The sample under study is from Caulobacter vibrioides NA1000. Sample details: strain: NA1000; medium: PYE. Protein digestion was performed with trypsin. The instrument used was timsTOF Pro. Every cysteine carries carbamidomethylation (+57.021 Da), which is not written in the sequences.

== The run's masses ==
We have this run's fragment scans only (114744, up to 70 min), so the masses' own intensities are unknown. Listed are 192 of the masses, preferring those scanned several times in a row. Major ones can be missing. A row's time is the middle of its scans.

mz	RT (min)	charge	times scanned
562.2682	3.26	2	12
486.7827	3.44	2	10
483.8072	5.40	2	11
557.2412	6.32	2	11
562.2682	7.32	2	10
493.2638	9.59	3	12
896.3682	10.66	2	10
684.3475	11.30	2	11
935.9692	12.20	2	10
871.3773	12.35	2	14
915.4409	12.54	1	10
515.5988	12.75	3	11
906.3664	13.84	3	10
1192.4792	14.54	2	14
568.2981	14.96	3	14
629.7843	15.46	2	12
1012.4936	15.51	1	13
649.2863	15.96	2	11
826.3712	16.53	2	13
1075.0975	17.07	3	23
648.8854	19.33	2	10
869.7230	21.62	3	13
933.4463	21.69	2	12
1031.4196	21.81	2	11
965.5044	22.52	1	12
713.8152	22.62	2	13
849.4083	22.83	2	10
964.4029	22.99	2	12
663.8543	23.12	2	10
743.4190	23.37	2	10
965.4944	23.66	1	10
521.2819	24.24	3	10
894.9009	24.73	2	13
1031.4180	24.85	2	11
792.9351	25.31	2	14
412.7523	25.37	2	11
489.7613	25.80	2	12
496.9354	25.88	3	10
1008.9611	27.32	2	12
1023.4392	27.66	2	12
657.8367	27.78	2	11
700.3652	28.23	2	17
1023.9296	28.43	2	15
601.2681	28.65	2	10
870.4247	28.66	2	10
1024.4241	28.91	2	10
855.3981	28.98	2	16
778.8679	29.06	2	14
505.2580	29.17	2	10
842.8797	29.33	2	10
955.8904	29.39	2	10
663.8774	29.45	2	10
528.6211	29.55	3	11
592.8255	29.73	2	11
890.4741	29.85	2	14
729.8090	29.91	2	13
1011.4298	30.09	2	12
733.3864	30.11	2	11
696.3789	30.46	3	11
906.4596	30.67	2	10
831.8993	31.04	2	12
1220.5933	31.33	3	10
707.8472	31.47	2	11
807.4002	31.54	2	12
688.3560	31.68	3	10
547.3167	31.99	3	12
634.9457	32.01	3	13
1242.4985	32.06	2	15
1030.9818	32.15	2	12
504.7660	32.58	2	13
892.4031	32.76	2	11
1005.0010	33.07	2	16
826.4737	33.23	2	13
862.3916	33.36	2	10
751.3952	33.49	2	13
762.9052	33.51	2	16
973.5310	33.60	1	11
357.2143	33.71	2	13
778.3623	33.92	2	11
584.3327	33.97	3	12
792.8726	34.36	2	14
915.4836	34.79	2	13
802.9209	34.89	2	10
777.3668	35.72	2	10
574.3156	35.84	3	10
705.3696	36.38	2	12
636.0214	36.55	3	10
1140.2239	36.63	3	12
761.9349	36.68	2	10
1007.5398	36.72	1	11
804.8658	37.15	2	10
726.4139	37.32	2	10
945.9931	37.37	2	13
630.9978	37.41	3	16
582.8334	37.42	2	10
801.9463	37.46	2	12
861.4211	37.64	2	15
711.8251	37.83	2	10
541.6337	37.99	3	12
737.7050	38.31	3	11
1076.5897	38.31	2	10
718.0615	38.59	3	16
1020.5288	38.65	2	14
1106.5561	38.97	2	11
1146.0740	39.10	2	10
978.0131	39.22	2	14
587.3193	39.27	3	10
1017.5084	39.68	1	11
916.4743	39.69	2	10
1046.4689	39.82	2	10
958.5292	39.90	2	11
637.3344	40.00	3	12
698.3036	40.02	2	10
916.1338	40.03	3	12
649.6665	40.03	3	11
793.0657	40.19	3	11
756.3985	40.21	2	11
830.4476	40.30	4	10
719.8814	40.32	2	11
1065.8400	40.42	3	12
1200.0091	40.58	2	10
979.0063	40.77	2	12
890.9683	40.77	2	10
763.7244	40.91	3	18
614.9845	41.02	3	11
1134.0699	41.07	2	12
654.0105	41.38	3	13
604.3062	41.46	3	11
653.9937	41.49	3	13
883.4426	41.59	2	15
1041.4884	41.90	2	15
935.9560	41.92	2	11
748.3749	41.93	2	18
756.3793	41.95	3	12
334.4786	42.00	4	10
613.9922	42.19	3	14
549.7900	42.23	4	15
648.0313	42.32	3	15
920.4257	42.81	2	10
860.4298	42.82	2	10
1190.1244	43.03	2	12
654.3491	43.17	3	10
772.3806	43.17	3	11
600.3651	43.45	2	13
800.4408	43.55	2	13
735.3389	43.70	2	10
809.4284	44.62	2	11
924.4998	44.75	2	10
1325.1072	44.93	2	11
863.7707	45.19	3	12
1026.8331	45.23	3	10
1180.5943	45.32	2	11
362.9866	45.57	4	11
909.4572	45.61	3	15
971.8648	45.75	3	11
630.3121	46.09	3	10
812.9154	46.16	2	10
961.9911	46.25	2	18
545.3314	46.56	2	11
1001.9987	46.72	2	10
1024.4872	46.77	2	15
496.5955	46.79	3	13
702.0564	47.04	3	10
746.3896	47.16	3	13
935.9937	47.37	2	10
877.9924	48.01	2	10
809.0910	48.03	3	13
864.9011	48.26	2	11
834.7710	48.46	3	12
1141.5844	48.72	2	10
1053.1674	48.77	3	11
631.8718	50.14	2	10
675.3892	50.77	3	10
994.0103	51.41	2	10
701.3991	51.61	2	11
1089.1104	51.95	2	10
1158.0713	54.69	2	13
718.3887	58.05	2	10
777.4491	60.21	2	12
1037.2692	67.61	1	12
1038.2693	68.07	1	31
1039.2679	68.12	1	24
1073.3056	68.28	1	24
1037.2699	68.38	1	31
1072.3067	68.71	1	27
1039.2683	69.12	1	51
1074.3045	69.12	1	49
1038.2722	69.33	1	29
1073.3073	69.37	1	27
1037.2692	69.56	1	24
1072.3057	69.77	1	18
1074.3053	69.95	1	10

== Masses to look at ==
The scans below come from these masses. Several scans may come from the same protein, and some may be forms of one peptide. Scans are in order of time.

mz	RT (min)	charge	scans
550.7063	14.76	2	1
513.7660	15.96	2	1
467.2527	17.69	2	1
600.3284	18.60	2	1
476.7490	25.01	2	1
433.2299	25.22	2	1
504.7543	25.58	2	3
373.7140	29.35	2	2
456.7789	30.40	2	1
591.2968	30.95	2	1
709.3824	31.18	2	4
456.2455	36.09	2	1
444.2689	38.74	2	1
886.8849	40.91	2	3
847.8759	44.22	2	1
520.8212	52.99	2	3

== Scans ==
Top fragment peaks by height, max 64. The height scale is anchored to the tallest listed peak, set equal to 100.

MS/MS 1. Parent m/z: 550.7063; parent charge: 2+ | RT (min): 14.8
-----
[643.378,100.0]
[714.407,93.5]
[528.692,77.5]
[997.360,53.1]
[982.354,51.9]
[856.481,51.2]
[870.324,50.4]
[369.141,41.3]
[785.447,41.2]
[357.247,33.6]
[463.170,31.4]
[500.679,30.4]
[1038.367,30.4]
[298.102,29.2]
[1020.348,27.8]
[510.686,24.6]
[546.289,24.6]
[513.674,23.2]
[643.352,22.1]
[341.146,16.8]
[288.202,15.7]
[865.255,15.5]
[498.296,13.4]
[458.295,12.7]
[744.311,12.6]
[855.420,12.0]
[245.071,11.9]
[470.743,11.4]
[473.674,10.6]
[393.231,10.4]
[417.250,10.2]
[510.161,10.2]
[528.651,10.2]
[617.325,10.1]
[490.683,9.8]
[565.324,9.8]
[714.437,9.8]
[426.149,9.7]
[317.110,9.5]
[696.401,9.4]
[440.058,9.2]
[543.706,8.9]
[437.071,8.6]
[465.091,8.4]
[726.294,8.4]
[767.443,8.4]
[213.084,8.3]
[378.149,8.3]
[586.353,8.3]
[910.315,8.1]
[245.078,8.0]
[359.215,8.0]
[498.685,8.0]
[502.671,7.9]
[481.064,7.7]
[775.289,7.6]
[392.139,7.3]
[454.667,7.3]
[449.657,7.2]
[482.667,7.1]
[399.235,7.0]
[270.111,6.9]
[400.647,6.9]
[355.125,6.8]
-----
What each peak is: -
Top hit: unknown
Seems to contain ions of: EDAAAGQTPIK (2+), giving b2 245.078, y3 357.247, y4 458.295, y5 586.353, y6 643.378, b8 744.311, y8 785.447

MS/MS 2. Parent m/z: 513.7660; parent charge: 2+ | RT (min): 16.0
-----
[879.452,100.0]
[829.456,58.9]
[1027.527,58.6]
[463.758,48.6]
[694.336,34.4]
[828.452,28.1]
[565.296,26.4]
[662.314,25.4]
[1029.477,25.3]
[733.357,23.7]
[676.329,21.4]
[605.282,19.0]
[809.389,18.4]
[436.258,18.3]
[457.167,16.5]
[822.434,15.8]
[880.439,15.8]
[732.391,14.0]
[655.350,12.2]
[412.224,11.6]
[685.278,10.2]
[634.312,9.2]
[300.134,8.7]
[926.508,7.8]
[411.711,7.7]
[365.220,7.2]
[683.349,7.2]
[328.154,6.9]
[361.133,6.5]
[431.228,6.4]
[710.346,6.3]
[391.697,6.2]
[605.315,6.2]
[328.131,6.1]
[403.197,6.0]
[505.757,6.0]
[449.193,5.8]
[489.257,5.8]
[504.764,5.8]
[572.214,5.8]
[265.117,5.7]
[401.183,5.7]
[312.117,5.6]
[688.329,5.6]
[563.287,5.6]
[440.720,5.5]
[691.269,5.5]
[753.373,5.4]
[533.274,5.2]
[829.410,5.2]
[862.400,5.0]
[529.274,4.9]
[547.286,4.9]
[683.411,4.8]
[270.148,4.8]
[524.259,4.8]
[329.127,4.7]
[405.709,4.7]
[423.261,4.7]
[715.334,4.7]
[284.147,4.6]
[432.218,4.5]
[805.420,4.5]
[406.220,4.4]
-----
What each peak is:
- y3, 365.220
- y8-H2O^2+, 431.228
- y4, 436.258
- b8^2+, 440.720
- p-H2O^2+, 504.764
- y5-H2O, 547.286
- y5, 565.296
- b6, 662.314
- y6-H2O, 676.329
- y6, 694.336
- y7-NH3, 805.420
- b7, 809.389
- y7, 822.434
- b8-H2O, 862.400
- y8, 879.452
Top hit: FGKEEAFAK
Posterior probability: 99%
From: D-xylose 1-dehydrogenase (CCNA_00246, A0A0H3C5H2)

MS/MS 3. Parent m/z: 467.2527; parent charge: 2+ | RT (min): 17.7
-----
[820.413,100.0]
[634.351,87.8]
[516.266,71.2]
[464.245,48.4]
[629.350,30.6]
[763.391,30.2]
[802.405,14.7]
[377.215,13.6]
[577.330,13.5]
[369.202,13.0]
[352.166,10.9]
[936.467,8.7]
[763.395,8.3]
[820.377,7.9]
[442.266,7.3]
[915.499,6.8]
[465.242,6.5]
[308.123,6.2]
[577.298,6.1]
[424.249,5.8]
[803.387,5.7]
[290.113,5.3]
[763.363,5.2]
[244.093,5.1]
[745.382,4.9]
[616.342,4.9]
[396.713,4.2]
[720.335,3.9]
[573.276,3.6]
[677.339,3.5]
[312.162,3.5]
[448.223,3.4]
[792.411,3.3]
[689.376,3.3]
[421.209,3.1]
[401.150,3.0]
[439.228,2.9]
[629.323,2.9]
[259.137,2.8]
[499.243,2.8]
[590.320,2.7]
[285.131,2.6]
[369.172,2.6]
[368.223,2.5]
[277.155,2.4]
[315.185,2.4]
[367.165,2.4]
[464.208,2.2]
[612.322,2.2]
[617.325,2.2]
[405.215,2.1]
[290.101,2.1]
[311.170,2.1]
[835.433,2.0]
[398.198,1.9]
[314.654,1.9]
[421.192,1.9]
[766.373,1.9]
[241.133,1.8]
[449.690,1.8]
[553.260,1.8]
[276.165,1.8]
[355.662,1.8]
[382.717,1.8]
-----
What each peak is:
- internal GEG, 244.093
- y2-NH3, 259.137
- y2, 276.165
- y3, 377.215
- y4, 464.245
- y5, 577.330
- y6-H2O, 616.342
- y6-NH3, 617.325
- y6, 634.351
- y7-H2O, 745.382
- y7, 763.395
- y8-H2O, 802.405
- y8-NH3, 803.387
- y8, 820.413
Top hit: LGEGLSTTR
Posterior probability: 99%
From: GDP-perosamine synthase (per, Q9A9H3)

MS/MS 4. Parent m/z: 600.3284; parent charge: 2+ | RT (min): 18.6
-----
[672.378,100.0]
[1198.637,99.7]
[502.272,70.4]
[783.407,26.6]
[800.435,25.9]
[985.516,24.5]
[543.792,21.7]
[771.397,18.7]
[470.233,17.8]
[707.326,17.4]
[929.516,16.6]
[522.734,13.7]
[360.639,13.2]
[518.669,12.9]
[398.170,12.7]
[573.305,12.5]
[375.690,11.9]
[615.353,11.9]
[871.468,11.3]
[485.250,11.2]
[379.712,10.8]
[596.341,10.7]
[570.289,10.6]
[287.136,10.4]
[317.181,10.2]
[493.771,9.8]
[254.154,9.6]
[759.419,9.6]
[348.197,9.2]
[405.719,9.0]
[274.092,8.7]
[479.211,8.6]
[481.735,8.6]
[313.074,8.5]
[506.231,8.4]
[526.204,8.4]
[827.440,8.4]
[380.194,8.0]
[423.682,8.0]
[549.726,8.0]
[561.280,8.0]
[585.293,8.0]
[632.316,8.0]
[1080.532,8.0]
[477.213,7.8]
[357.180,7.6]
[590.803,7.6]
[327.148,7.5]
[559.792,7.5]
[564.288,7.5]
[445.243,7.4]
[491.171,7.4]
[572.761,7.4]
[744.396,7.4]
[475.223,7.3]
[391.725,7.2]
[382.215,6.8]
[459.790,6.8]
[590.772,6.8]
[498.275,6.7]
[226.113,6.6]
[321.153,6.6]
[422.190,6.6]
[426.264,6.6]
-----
What each peak is:
- b3-H2O, 254.154
- internal TGGA, 287.136
- b5-H2O, 382.215
- y6-NH3, 485.250
- y6, 502.272
- y13^2+, 543.792
- b7, 585.293
- y7, 615.353
- y8, 672.378
- y9-NH3, 783.407
- y9, 800.435
- y10, 871.468
- y12, 985.516
Top hit: ITGGAQGLGAAAGR
Posterior probability: 99%
From: D-xylose 1-dehydrogenase (CCNA_00246, A0A0H3C5H2)

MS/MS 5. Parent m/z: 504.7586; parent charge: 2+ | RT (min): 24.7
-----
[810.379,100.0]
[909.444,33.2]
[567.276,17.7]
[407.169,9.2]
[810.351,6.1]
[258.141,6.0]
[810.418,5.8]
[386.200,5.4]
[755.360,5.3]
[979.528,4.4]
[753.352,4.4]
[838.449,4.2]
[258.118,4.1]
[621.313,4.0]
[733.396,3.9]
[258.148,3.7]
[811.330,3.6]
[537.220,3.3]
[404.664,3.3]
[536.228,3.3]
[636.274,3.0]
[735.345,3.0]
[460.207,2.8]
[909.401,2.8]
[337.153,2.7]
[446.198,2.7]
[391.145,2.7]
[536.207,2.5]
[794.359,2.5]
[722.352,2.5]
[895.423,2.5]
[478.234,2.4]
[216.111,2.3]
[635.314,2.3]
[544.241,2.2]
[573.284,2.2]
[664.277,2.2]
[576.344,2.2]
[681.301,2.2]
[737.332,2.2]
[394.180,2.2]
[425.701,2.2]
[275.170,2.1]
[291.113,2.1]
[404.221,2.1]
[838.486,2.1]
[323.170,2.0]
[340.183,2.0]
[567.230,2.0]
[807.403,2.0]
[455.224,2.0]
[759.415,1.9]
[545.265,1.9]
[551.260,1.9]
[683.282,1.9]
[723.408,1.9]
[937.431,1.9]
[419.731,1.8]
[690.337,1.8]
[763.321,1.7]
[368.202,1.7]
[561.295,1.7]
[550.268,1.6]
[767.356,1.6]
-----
What each peak is:
- y2-NH3, 258.148
- y2, 275.170
- y3-H2O, 386.200
- y3, 404.221
- internal GWY, 407.169
- y7^2+, 455.224
- y4, 567.276
- y5-H2O, 735.345
- y5, 753.352
- y6, 810.379
- y7, 909.444
Top hit: VVGWYEQK
Posterior probability: 99%
From: GDP-perosamine synthase (per, Q9A9H3)

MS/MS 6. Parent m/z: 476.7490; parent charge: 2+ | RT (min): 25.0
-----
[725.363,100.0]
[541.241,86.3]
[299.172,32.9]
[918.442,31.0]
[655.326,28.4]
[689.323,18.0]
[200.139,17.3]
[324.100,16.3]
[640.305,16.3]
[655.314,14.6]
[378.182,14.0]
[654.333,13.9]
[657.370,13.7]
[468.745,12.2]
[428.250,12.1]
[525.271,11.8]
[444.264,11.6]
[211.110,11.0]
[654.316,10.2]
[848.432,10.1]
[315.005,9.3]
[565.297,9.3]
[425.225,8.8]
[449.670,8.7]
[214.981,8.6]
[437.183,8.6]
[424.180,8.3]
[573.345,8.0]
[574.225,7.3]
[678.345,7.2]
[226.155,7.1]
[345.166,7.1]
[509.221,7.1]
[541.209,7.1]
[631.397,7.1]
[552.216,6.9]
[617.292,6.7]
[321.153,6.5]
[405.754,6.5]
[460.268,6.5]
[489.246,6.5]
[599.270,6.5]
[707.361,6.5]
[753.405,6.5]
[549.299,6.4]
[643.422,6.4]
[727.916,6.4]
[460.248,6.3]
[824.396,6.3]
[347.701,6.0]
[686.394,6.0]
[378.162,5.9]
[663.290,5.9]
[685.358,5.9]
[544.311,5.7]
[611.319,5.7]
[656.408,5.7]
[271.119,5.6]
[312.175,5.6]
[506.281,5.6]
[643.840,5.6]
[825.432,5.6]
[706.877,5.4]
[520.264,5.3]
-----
What each peak is:
- a2, 200.139
- b2-NH3, 211.110
- b3, 299.172
- y3, 378.182
- internal LYC, 437.183
- y4, 541.241
- y5, 654.333
- y6, 725.363
Top hit: NIALYCAK
Posterior probability: 98%
From: D-xylose 1-dehydrogenase (CCNA_00246, A0A0H3C5H2)

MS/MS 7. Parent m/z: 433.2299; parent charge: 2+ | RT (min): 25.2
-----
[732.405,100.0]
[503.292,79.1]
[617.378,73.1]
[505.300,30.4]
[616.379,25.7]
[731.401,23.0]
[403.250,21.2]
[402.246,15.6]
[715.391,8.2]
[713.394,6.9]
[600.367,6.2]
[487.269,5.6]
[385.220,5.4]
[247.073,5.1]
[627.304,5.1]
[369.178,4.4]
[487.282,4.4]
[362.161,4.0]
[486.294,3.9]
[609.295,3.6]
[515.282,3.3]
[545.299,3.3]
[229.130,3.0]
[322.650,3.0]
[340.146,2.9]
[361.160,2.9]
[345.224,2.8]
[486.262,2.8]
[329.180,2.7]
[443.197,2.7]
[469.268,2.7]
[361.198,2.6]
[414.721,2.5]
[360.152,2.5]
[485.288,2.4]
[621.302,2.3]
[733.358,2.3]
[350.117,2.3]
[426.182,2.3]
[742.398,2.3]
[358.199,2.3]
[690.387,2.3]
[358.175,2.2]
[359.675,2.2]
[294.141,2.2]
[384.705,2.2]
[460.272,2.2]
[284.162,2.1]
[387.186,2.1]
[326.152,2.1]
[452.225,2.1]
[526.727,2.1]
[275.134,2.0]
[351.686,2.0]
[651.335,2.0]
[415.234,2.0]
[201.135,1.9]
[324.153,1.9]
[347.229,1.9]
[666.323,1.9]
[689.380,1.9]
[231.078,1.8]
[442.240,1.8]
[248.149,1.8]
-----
What each peak is: -
Top hit: unassigned
Seems to contain ions of: MDLTGVAR (2+), giving b2 247.073, y3 345.224, y4 402.246, y5 503.292, y6 616.379, y7 731.401

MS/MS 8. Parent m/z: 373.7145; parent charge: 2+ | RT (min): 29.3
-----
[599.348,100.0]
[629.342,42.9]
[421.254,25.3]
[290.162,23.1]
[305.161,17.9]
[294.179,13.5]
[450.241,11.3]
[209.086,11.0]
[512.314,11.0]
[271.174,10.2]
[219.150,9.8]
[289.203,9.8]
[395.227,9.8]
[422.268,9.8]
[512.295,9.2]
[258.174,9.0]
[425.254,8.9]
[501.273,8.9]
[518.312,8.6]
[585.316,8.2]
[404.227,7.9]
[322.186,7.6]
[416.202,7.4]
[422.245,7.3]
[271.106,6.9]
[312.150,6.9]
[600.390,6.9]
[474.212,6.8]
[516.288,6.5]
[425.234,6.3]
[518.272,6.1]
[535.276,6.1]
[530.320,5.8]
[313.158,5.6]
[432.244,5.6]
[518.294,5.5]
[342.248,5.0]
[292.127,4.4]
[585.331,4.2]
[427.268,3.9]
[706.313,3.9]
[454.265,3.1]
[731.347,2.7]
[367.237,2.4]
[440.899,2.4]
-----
What each peak is: -
Top hit: no peptide assigned

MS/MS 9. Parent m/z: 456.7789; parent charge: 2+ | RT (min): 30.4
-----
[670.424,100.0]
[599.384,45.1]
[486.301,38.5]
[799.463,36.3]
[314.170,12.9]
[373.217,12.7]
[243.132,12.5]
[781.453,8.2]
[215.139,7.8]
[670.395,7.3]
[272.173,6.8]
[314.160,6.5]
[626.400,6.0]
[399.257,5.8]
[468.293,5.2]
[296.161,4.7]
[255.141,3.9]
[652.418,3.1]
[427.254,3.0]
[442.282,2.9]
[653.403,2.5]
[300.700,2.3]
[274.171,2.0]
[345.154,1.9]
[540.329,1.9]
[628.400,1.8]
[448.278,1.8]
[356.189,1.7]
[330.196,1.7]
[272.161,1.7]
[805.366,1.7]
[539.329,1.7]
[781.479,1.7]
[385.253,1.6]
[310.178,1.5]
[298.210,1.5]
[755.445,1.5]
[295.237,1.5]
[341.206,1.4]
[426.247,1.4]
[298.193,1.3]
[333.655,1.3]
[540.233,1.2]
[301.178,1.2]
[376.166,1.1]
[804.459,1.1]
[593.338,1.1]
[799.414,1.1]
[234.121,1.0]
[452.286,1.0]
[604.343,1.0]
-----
What each peak is:
- a2, 215.139
- b2, 243.132
- y2-NH3, 255.141
- y2, 272.173
- b3-H2O, 296.161
- internal ALI, 298.210
- b3, 314.170
- y3-NH3, 356.189
- y3, 373.217
- a4, 399.257
- b4, 427.254
- y4-H2O, 468.293
- y4, 486.301
- b5, 540.329
- y5, 599.384
- y6-H2O, 652.418
- y6-NH3, 653.403
- y6, 670.424
- y7-H2O, 781.453
- y7, 799.463
Top hit: LEALITPR
Posterior probability: 99%
From: GDP-perosamine synthase (per, Q9A9H3)

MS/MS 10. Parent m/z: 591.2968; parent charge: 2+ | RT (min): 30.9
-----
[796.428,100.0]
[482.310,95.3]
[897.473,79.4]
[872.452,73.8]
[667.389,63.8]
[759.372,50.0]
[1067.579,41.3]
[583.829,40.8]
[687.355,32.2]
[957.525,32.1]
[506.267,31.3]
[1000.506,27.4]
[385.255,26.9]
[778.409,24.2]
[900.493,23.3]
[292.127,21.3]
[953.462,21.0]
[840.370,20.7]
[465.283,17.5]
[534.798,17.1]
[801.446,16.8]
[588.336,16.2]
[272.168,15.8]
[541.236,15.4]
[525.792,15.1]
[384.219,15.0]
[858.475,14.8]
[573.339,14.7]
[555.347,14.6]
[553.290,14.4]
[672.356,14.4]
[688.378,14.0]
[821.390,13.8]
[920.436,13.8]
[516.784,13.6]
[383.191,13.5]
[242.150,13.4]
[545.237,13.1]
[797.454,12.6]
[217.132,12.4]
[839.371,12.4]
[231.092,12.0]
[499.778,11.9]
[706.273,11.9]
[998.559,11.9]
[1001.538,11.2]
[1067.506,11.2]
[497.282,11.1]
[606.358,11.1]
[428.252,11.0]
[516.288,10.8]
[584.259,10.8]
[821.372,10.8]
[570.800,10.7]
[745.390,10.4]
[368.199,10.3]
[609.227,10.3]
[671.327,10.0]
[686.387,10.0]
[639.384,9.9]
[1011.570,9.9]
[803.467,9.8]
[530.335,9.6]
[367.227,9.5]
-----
What each peak is: -
Top hit: unidentified
Seems to contain ions of: LGLTEGQPLPR (2+), giving y3 385.255, y4 482.310, y6 667.389, y7 796.428, y8 897.473, y10 1067.579

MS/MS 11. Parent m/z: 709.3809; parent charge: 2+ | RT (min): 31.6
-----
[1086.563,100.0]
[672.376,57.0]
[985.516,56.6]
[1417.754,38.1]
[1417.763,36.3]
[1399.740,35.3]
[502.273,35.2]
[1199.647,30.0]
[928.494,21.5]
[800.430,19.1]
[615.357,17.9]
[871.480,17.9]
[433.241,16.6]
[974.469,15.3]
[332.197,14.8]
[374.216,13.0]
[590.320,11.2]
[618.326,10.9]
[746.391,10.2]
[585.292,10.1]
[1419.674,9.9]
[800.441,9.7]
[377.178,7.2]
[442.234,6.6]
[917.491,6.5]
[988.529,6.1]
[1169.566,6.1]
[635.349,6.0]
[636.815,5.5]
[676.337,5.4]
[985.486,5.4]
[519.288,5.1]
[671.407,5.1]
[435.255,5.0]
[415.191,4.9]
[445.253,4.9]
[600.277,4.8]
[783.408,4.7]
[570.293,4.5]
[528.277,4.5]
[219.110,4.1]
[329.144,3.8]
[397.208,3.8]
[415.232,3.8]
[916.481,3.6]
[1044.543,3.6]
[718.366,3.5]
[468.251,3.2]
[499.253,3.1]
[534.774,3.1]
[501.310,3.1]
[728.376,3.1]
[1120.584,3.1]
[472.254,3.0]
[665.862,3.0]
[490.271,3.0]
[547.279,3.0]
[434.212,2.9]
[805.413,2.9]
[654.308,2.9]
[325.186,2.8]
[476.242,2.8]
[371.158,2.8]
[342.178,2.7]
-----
Compared with scan 4, the neutral mass is about 218.11 Da heavier. Recurring here: scan 4's y6, y7, y8, y9, y10 and y12.
What each peak is:
- b2, 219.110
- b3, 332.197
- y4, 374.216
- b4-H2O, 415.232
- b4, 433.241
- y5, 445.253
- b5-H2O, 472.254
- b5, 490.271
- y6, 502.273
- a6, 519.288
- y13-H2O^2+, 534.774
- b6, 547.279
- y7, 615.357
- b7, 618.326
- y8, 672.376
- b8-H2O, 728.376
- b8, 746.391
- y9-NH3, 783.408
- y9, 800.441
- y10, 871.480
- b10, 916.481
- y11, 928.494
- y12, 985.516
- b12, 1044.543
- y13, 1086.563
- y14, 1199.647
- p, 1417.754
Top hit: AFITGGAQGLGAAAGR
Posterior probability: 99%
From: D-xylose 1-dehydrogenase (CCNA_00246, A0A0H3C5H2)

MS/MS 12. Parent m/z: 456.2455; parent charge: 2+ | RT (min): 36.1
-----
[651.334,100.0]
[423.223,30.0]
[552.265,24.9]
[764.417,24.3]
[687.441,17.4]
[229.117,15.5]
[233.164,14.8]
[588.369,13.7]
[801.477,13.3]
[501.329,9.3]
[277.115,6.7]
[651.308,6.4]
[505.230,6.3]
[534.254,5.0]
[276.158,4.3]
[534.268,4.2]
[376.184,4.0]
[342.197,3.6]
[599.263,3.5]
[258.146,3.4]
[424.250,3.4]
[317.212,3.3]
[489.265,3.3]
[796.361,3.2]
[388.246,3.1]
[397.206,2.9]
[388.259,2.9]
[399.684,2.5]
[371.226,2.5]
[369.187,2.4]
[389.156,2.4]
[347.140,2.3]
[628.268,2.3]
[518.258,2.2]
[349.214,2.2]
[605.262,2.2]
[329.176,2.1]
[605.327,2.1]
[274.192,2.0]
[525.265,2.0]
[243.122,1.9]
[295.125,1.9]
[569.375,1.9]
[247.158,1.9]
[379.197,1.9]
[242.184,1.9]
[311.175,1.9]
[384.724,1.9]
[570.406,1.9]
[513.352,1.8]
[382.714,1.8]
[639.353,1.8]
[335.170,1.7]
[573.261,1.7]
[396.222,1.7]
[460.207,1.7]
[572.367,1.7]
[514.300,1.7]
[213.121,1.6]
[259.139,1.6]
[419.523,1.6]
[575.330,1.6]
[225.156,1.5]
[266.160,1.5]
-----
What each peak is:
- internal VE, 229.117
- a2, 233.164
- y2-H2O, 258.146
- y2, 276.158
- internal VEF, 376.184
- y6^2+, 382.714
- y3, 423.223
- b4, 489.265
- internal VEFE, 505.230
- y4-H2O, 534.254
- y4, 552.265
- y5, 651.334
- y6, 764.417
Top hit: FIVEFEK
Posterior probability: 99%
From: GDP-perosamine synthase (per, Q9A9H3)

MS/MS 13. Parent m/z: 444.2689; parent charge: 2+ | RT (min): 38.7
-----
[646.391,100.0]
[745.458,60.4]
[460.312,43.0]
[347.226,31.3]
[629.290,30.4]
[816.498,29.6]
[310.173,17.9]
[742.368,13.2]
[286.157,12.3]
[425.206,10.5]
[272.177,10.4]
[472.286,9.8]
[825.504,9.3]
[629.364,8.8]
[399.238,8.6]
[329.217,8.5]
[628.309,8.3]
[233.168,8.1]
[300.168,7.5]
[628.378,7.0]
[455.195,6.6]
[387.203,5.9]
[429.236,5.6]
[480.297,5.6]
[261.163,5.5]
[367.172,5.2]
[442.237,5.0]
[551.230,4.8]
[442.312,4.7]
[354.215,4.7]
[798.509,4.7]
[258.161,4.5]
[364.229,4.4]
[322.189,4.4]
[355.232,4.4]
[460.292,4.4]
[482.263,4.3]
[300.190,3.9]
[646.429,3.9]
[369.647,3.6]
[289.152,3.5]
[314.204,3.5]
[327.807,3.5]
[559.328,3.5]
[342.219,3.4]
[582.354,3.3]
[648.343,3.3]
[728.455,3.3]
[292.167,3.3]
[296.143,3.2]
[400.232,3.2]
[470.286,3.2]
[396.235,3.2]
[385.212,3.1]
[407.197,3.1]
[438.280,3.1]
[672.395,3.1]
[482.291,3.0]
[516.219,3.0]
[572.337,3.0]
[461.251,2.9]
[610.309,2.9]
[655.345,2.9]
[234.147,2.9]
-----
What each peak is:
- y2, 234.147
- internal VW-CO, 258.161
- internal WL-CO, 272.177
- internal VW, 286.157
- internal WL, 300.168
- internal LLS, 314.204
- y3-H2O, 329.217
- y3, 347.226
- y6-H2O^2+, 364.229
- internal VWL, 399.238
- y7-NH3^2+, 400.232
- y4, 460.312
- y5-H2O, 628.378
- y5-NH3, 629.364
- y5, 646.391
- y6, 745.458
- y7, 816.498
Top hit: AAVWLLSK
Posterior probability: 99%
From: D-xylose 1-dehydrogenase (CCNA_00246, A0A0H3C5H2)

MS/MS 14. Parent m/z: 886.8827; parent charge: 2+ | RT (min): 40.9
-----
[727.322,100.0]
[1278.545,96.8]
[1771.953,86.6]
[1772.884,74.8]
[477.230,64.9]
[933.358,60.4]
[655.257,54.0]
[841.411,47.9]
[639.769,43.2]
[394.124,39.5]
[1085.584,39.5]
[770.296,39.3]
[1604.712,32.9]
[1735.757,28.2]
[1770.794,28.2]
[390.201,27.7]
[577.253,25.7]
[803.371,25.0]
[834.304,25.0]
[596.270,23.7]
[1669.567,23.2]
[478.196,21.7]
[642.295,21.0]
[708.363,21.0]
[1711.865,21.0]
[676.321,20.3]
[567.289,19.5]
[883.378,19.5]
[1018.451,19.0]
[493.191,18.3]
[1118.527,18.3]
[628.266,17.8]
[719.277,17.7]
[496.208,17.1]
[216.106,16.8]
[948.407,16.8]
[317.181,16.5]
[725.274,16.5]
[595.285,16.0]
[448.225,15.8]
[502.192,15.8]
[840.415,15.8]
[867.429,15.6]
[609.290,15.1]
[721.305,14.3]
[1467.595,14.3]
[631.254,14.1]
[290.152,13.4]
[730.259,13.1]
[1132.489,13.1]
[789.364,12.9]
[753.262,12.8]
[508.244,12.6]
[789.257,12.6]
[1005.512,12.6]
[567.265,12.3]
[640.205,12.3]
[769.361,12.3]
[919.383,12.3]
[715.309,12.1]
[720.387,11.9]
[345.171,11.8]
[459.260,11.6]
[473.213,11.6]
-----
What each peak is: -
Top hit: unidentified

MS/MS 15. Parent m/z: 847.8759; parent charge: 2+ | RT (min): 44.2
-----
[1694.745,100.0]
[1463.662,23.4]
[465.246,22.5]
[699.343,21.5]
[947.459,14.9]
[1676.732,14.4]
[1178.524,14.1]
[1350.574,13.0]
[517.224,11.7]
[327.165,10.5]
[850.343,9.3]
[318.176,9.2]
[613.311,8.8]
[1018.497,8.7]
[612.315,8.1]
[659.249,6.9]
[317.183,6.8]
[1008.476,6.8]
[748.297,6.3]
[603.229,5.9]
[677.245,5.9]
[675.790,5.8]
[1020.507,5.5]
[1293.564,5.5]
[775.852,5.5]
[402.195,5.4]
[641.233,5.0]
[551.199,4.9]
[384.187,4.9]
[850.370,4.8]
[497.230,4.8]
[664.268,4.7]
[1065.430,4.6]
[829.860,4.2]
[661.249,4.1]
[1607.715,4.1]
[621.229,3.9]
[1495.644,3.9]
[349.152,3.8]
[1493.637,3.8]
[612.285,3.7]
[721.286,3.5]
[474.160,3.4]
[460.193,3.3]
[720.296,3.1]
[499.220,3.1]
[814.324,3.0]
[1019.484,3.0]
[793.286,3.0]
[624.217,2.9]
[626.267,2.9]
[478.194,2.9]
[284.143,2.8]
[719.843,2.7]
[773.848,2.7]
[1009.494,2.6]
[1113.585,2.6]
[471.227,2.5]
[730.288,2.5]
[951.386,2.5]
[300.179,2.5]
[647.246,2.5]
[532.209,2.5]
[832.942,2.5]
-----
What each peak is:
- y3, 318.176
- b4-H2O, 327.165
- b5-H2O, 384.187
- b5, 402.195
- y4, 465.246
- b6-H2O, 499.220
- b6, 517.224
- y5, 612.315
- b7-H2O, 659.249
- y12^2+, 675.790
- b7, 677.245
- y6, 699.343
- a8, 720.296
- b8-H2O, 730.288
- b8, 748.297
- y14^2+, 775.852
- y8, 947.459
- y9, 1018.497
- b11-H2O, 1065.430
- y10, 1178.524
- y11, 1293.564
- y12, 1350.574
- y13, 1463.662
- y15, 1607.715
- p, 1694.745
Top hit: SGSLGDCATFSFFGNK
Posterior probability: 99%
From: GDP-perosamine synthase (per, Q9A9H3)

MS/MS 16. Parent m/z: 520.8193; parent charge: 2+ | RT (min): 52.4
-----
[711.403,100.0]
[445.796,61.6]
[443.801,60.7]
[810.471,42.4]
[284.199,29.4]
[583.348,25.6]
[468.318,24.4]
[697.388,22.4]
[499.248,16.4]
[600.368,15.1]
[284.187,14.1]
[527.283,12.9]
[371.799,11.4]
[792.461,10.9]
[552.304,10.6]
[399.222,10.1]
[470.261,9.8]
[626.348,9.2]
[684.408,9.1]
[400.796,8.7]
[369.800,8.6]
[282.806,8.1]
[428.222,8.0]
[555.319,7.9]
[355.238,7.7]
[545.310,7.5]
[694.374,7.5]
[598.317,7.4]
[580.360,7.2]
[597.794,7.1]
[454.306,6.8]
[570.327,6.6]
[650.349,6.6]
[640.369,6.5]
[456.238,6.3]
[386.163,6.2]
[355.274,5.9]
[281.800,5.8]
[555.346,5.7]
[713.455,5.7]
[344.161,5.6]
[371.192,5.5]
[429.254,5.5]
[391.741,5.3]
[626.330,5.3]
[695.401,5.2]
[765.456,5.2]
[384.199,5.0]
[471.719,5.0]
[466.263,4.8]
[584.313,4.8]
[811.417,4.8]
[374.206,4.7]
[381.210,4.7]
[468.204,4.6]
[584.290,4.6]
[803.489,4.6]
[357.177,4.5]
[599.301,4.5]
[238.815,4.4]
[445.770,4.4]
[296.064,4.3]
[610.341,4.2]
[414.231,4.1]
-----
What each peak is:
- b3, 284.199
- b4, 355.238
- internal LDQ, 357.177
- internal AALD, 371.192
- b5, 468.318
- y5-H2O, 555.319
- b6, 583.348
- b7-NH3, 694.374
- b7, 711.403
- b8-H2O, 792.461
- b8, 810.471
Top hit: VIAALDQVLV
Posterior probability: 99%
From: GDP-perosamine synthase (per, Q9A9H3)

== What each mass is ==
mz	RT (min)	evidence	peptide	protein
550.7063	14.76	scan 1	no label	-
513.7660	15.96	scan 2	FGKEEAFAK	D-xylose 1-dehydrogenase (A0A0H3C5H2)
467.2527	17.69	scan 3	LGEGLSTTR	per
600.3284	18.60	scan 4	ITGGAQGLGAAAGR	D-xylose 1-dehydrogenase (A0A0H3C5H2)
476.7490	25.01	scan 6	NIALYCAK	D-xylose 1-dehydrogenase (A0A0H3C5H2)
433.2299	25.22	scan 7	no label	-
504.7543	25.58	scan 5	VVGWYEQK	per
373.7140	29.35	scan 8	no label	-
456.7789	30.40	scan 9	LEALITPR	per
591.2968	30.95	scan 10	no label	-
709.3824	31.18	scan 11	AFITGGAQGLGAAAGR	D-xylose 1-dehydrogenase (A0A0H3C5H2)
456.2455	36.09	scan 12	FIVEFEK	per
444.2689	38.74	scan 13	AAVWLLSK	D-xylose 1-dehydrogenase (A0A0H3C5H2)
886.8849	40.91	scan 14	no label	-
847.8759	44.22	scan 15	SGSLGDCATFSFFGNK	per
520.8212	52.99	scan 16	VIAALDQVLV	per

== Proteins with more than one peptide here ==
- Scans 2, 4, 6, 11 and 13: 5 peptides of D-xylose 1-dehydrogenase (CCNA_00246, A0A0H3C5H2). These scans cover residues 13-28, 166-181 and 208-216 of its 261 residues.
- Scans 3, 5, 9, 12, 15 and 16: 6 peptides of GDP-perosamine synthase (per, Q9A9H3). These scans cover residues 37-43, 117-124, 171-186, 257-264, 292-300 and 362-371 of its 371 residues.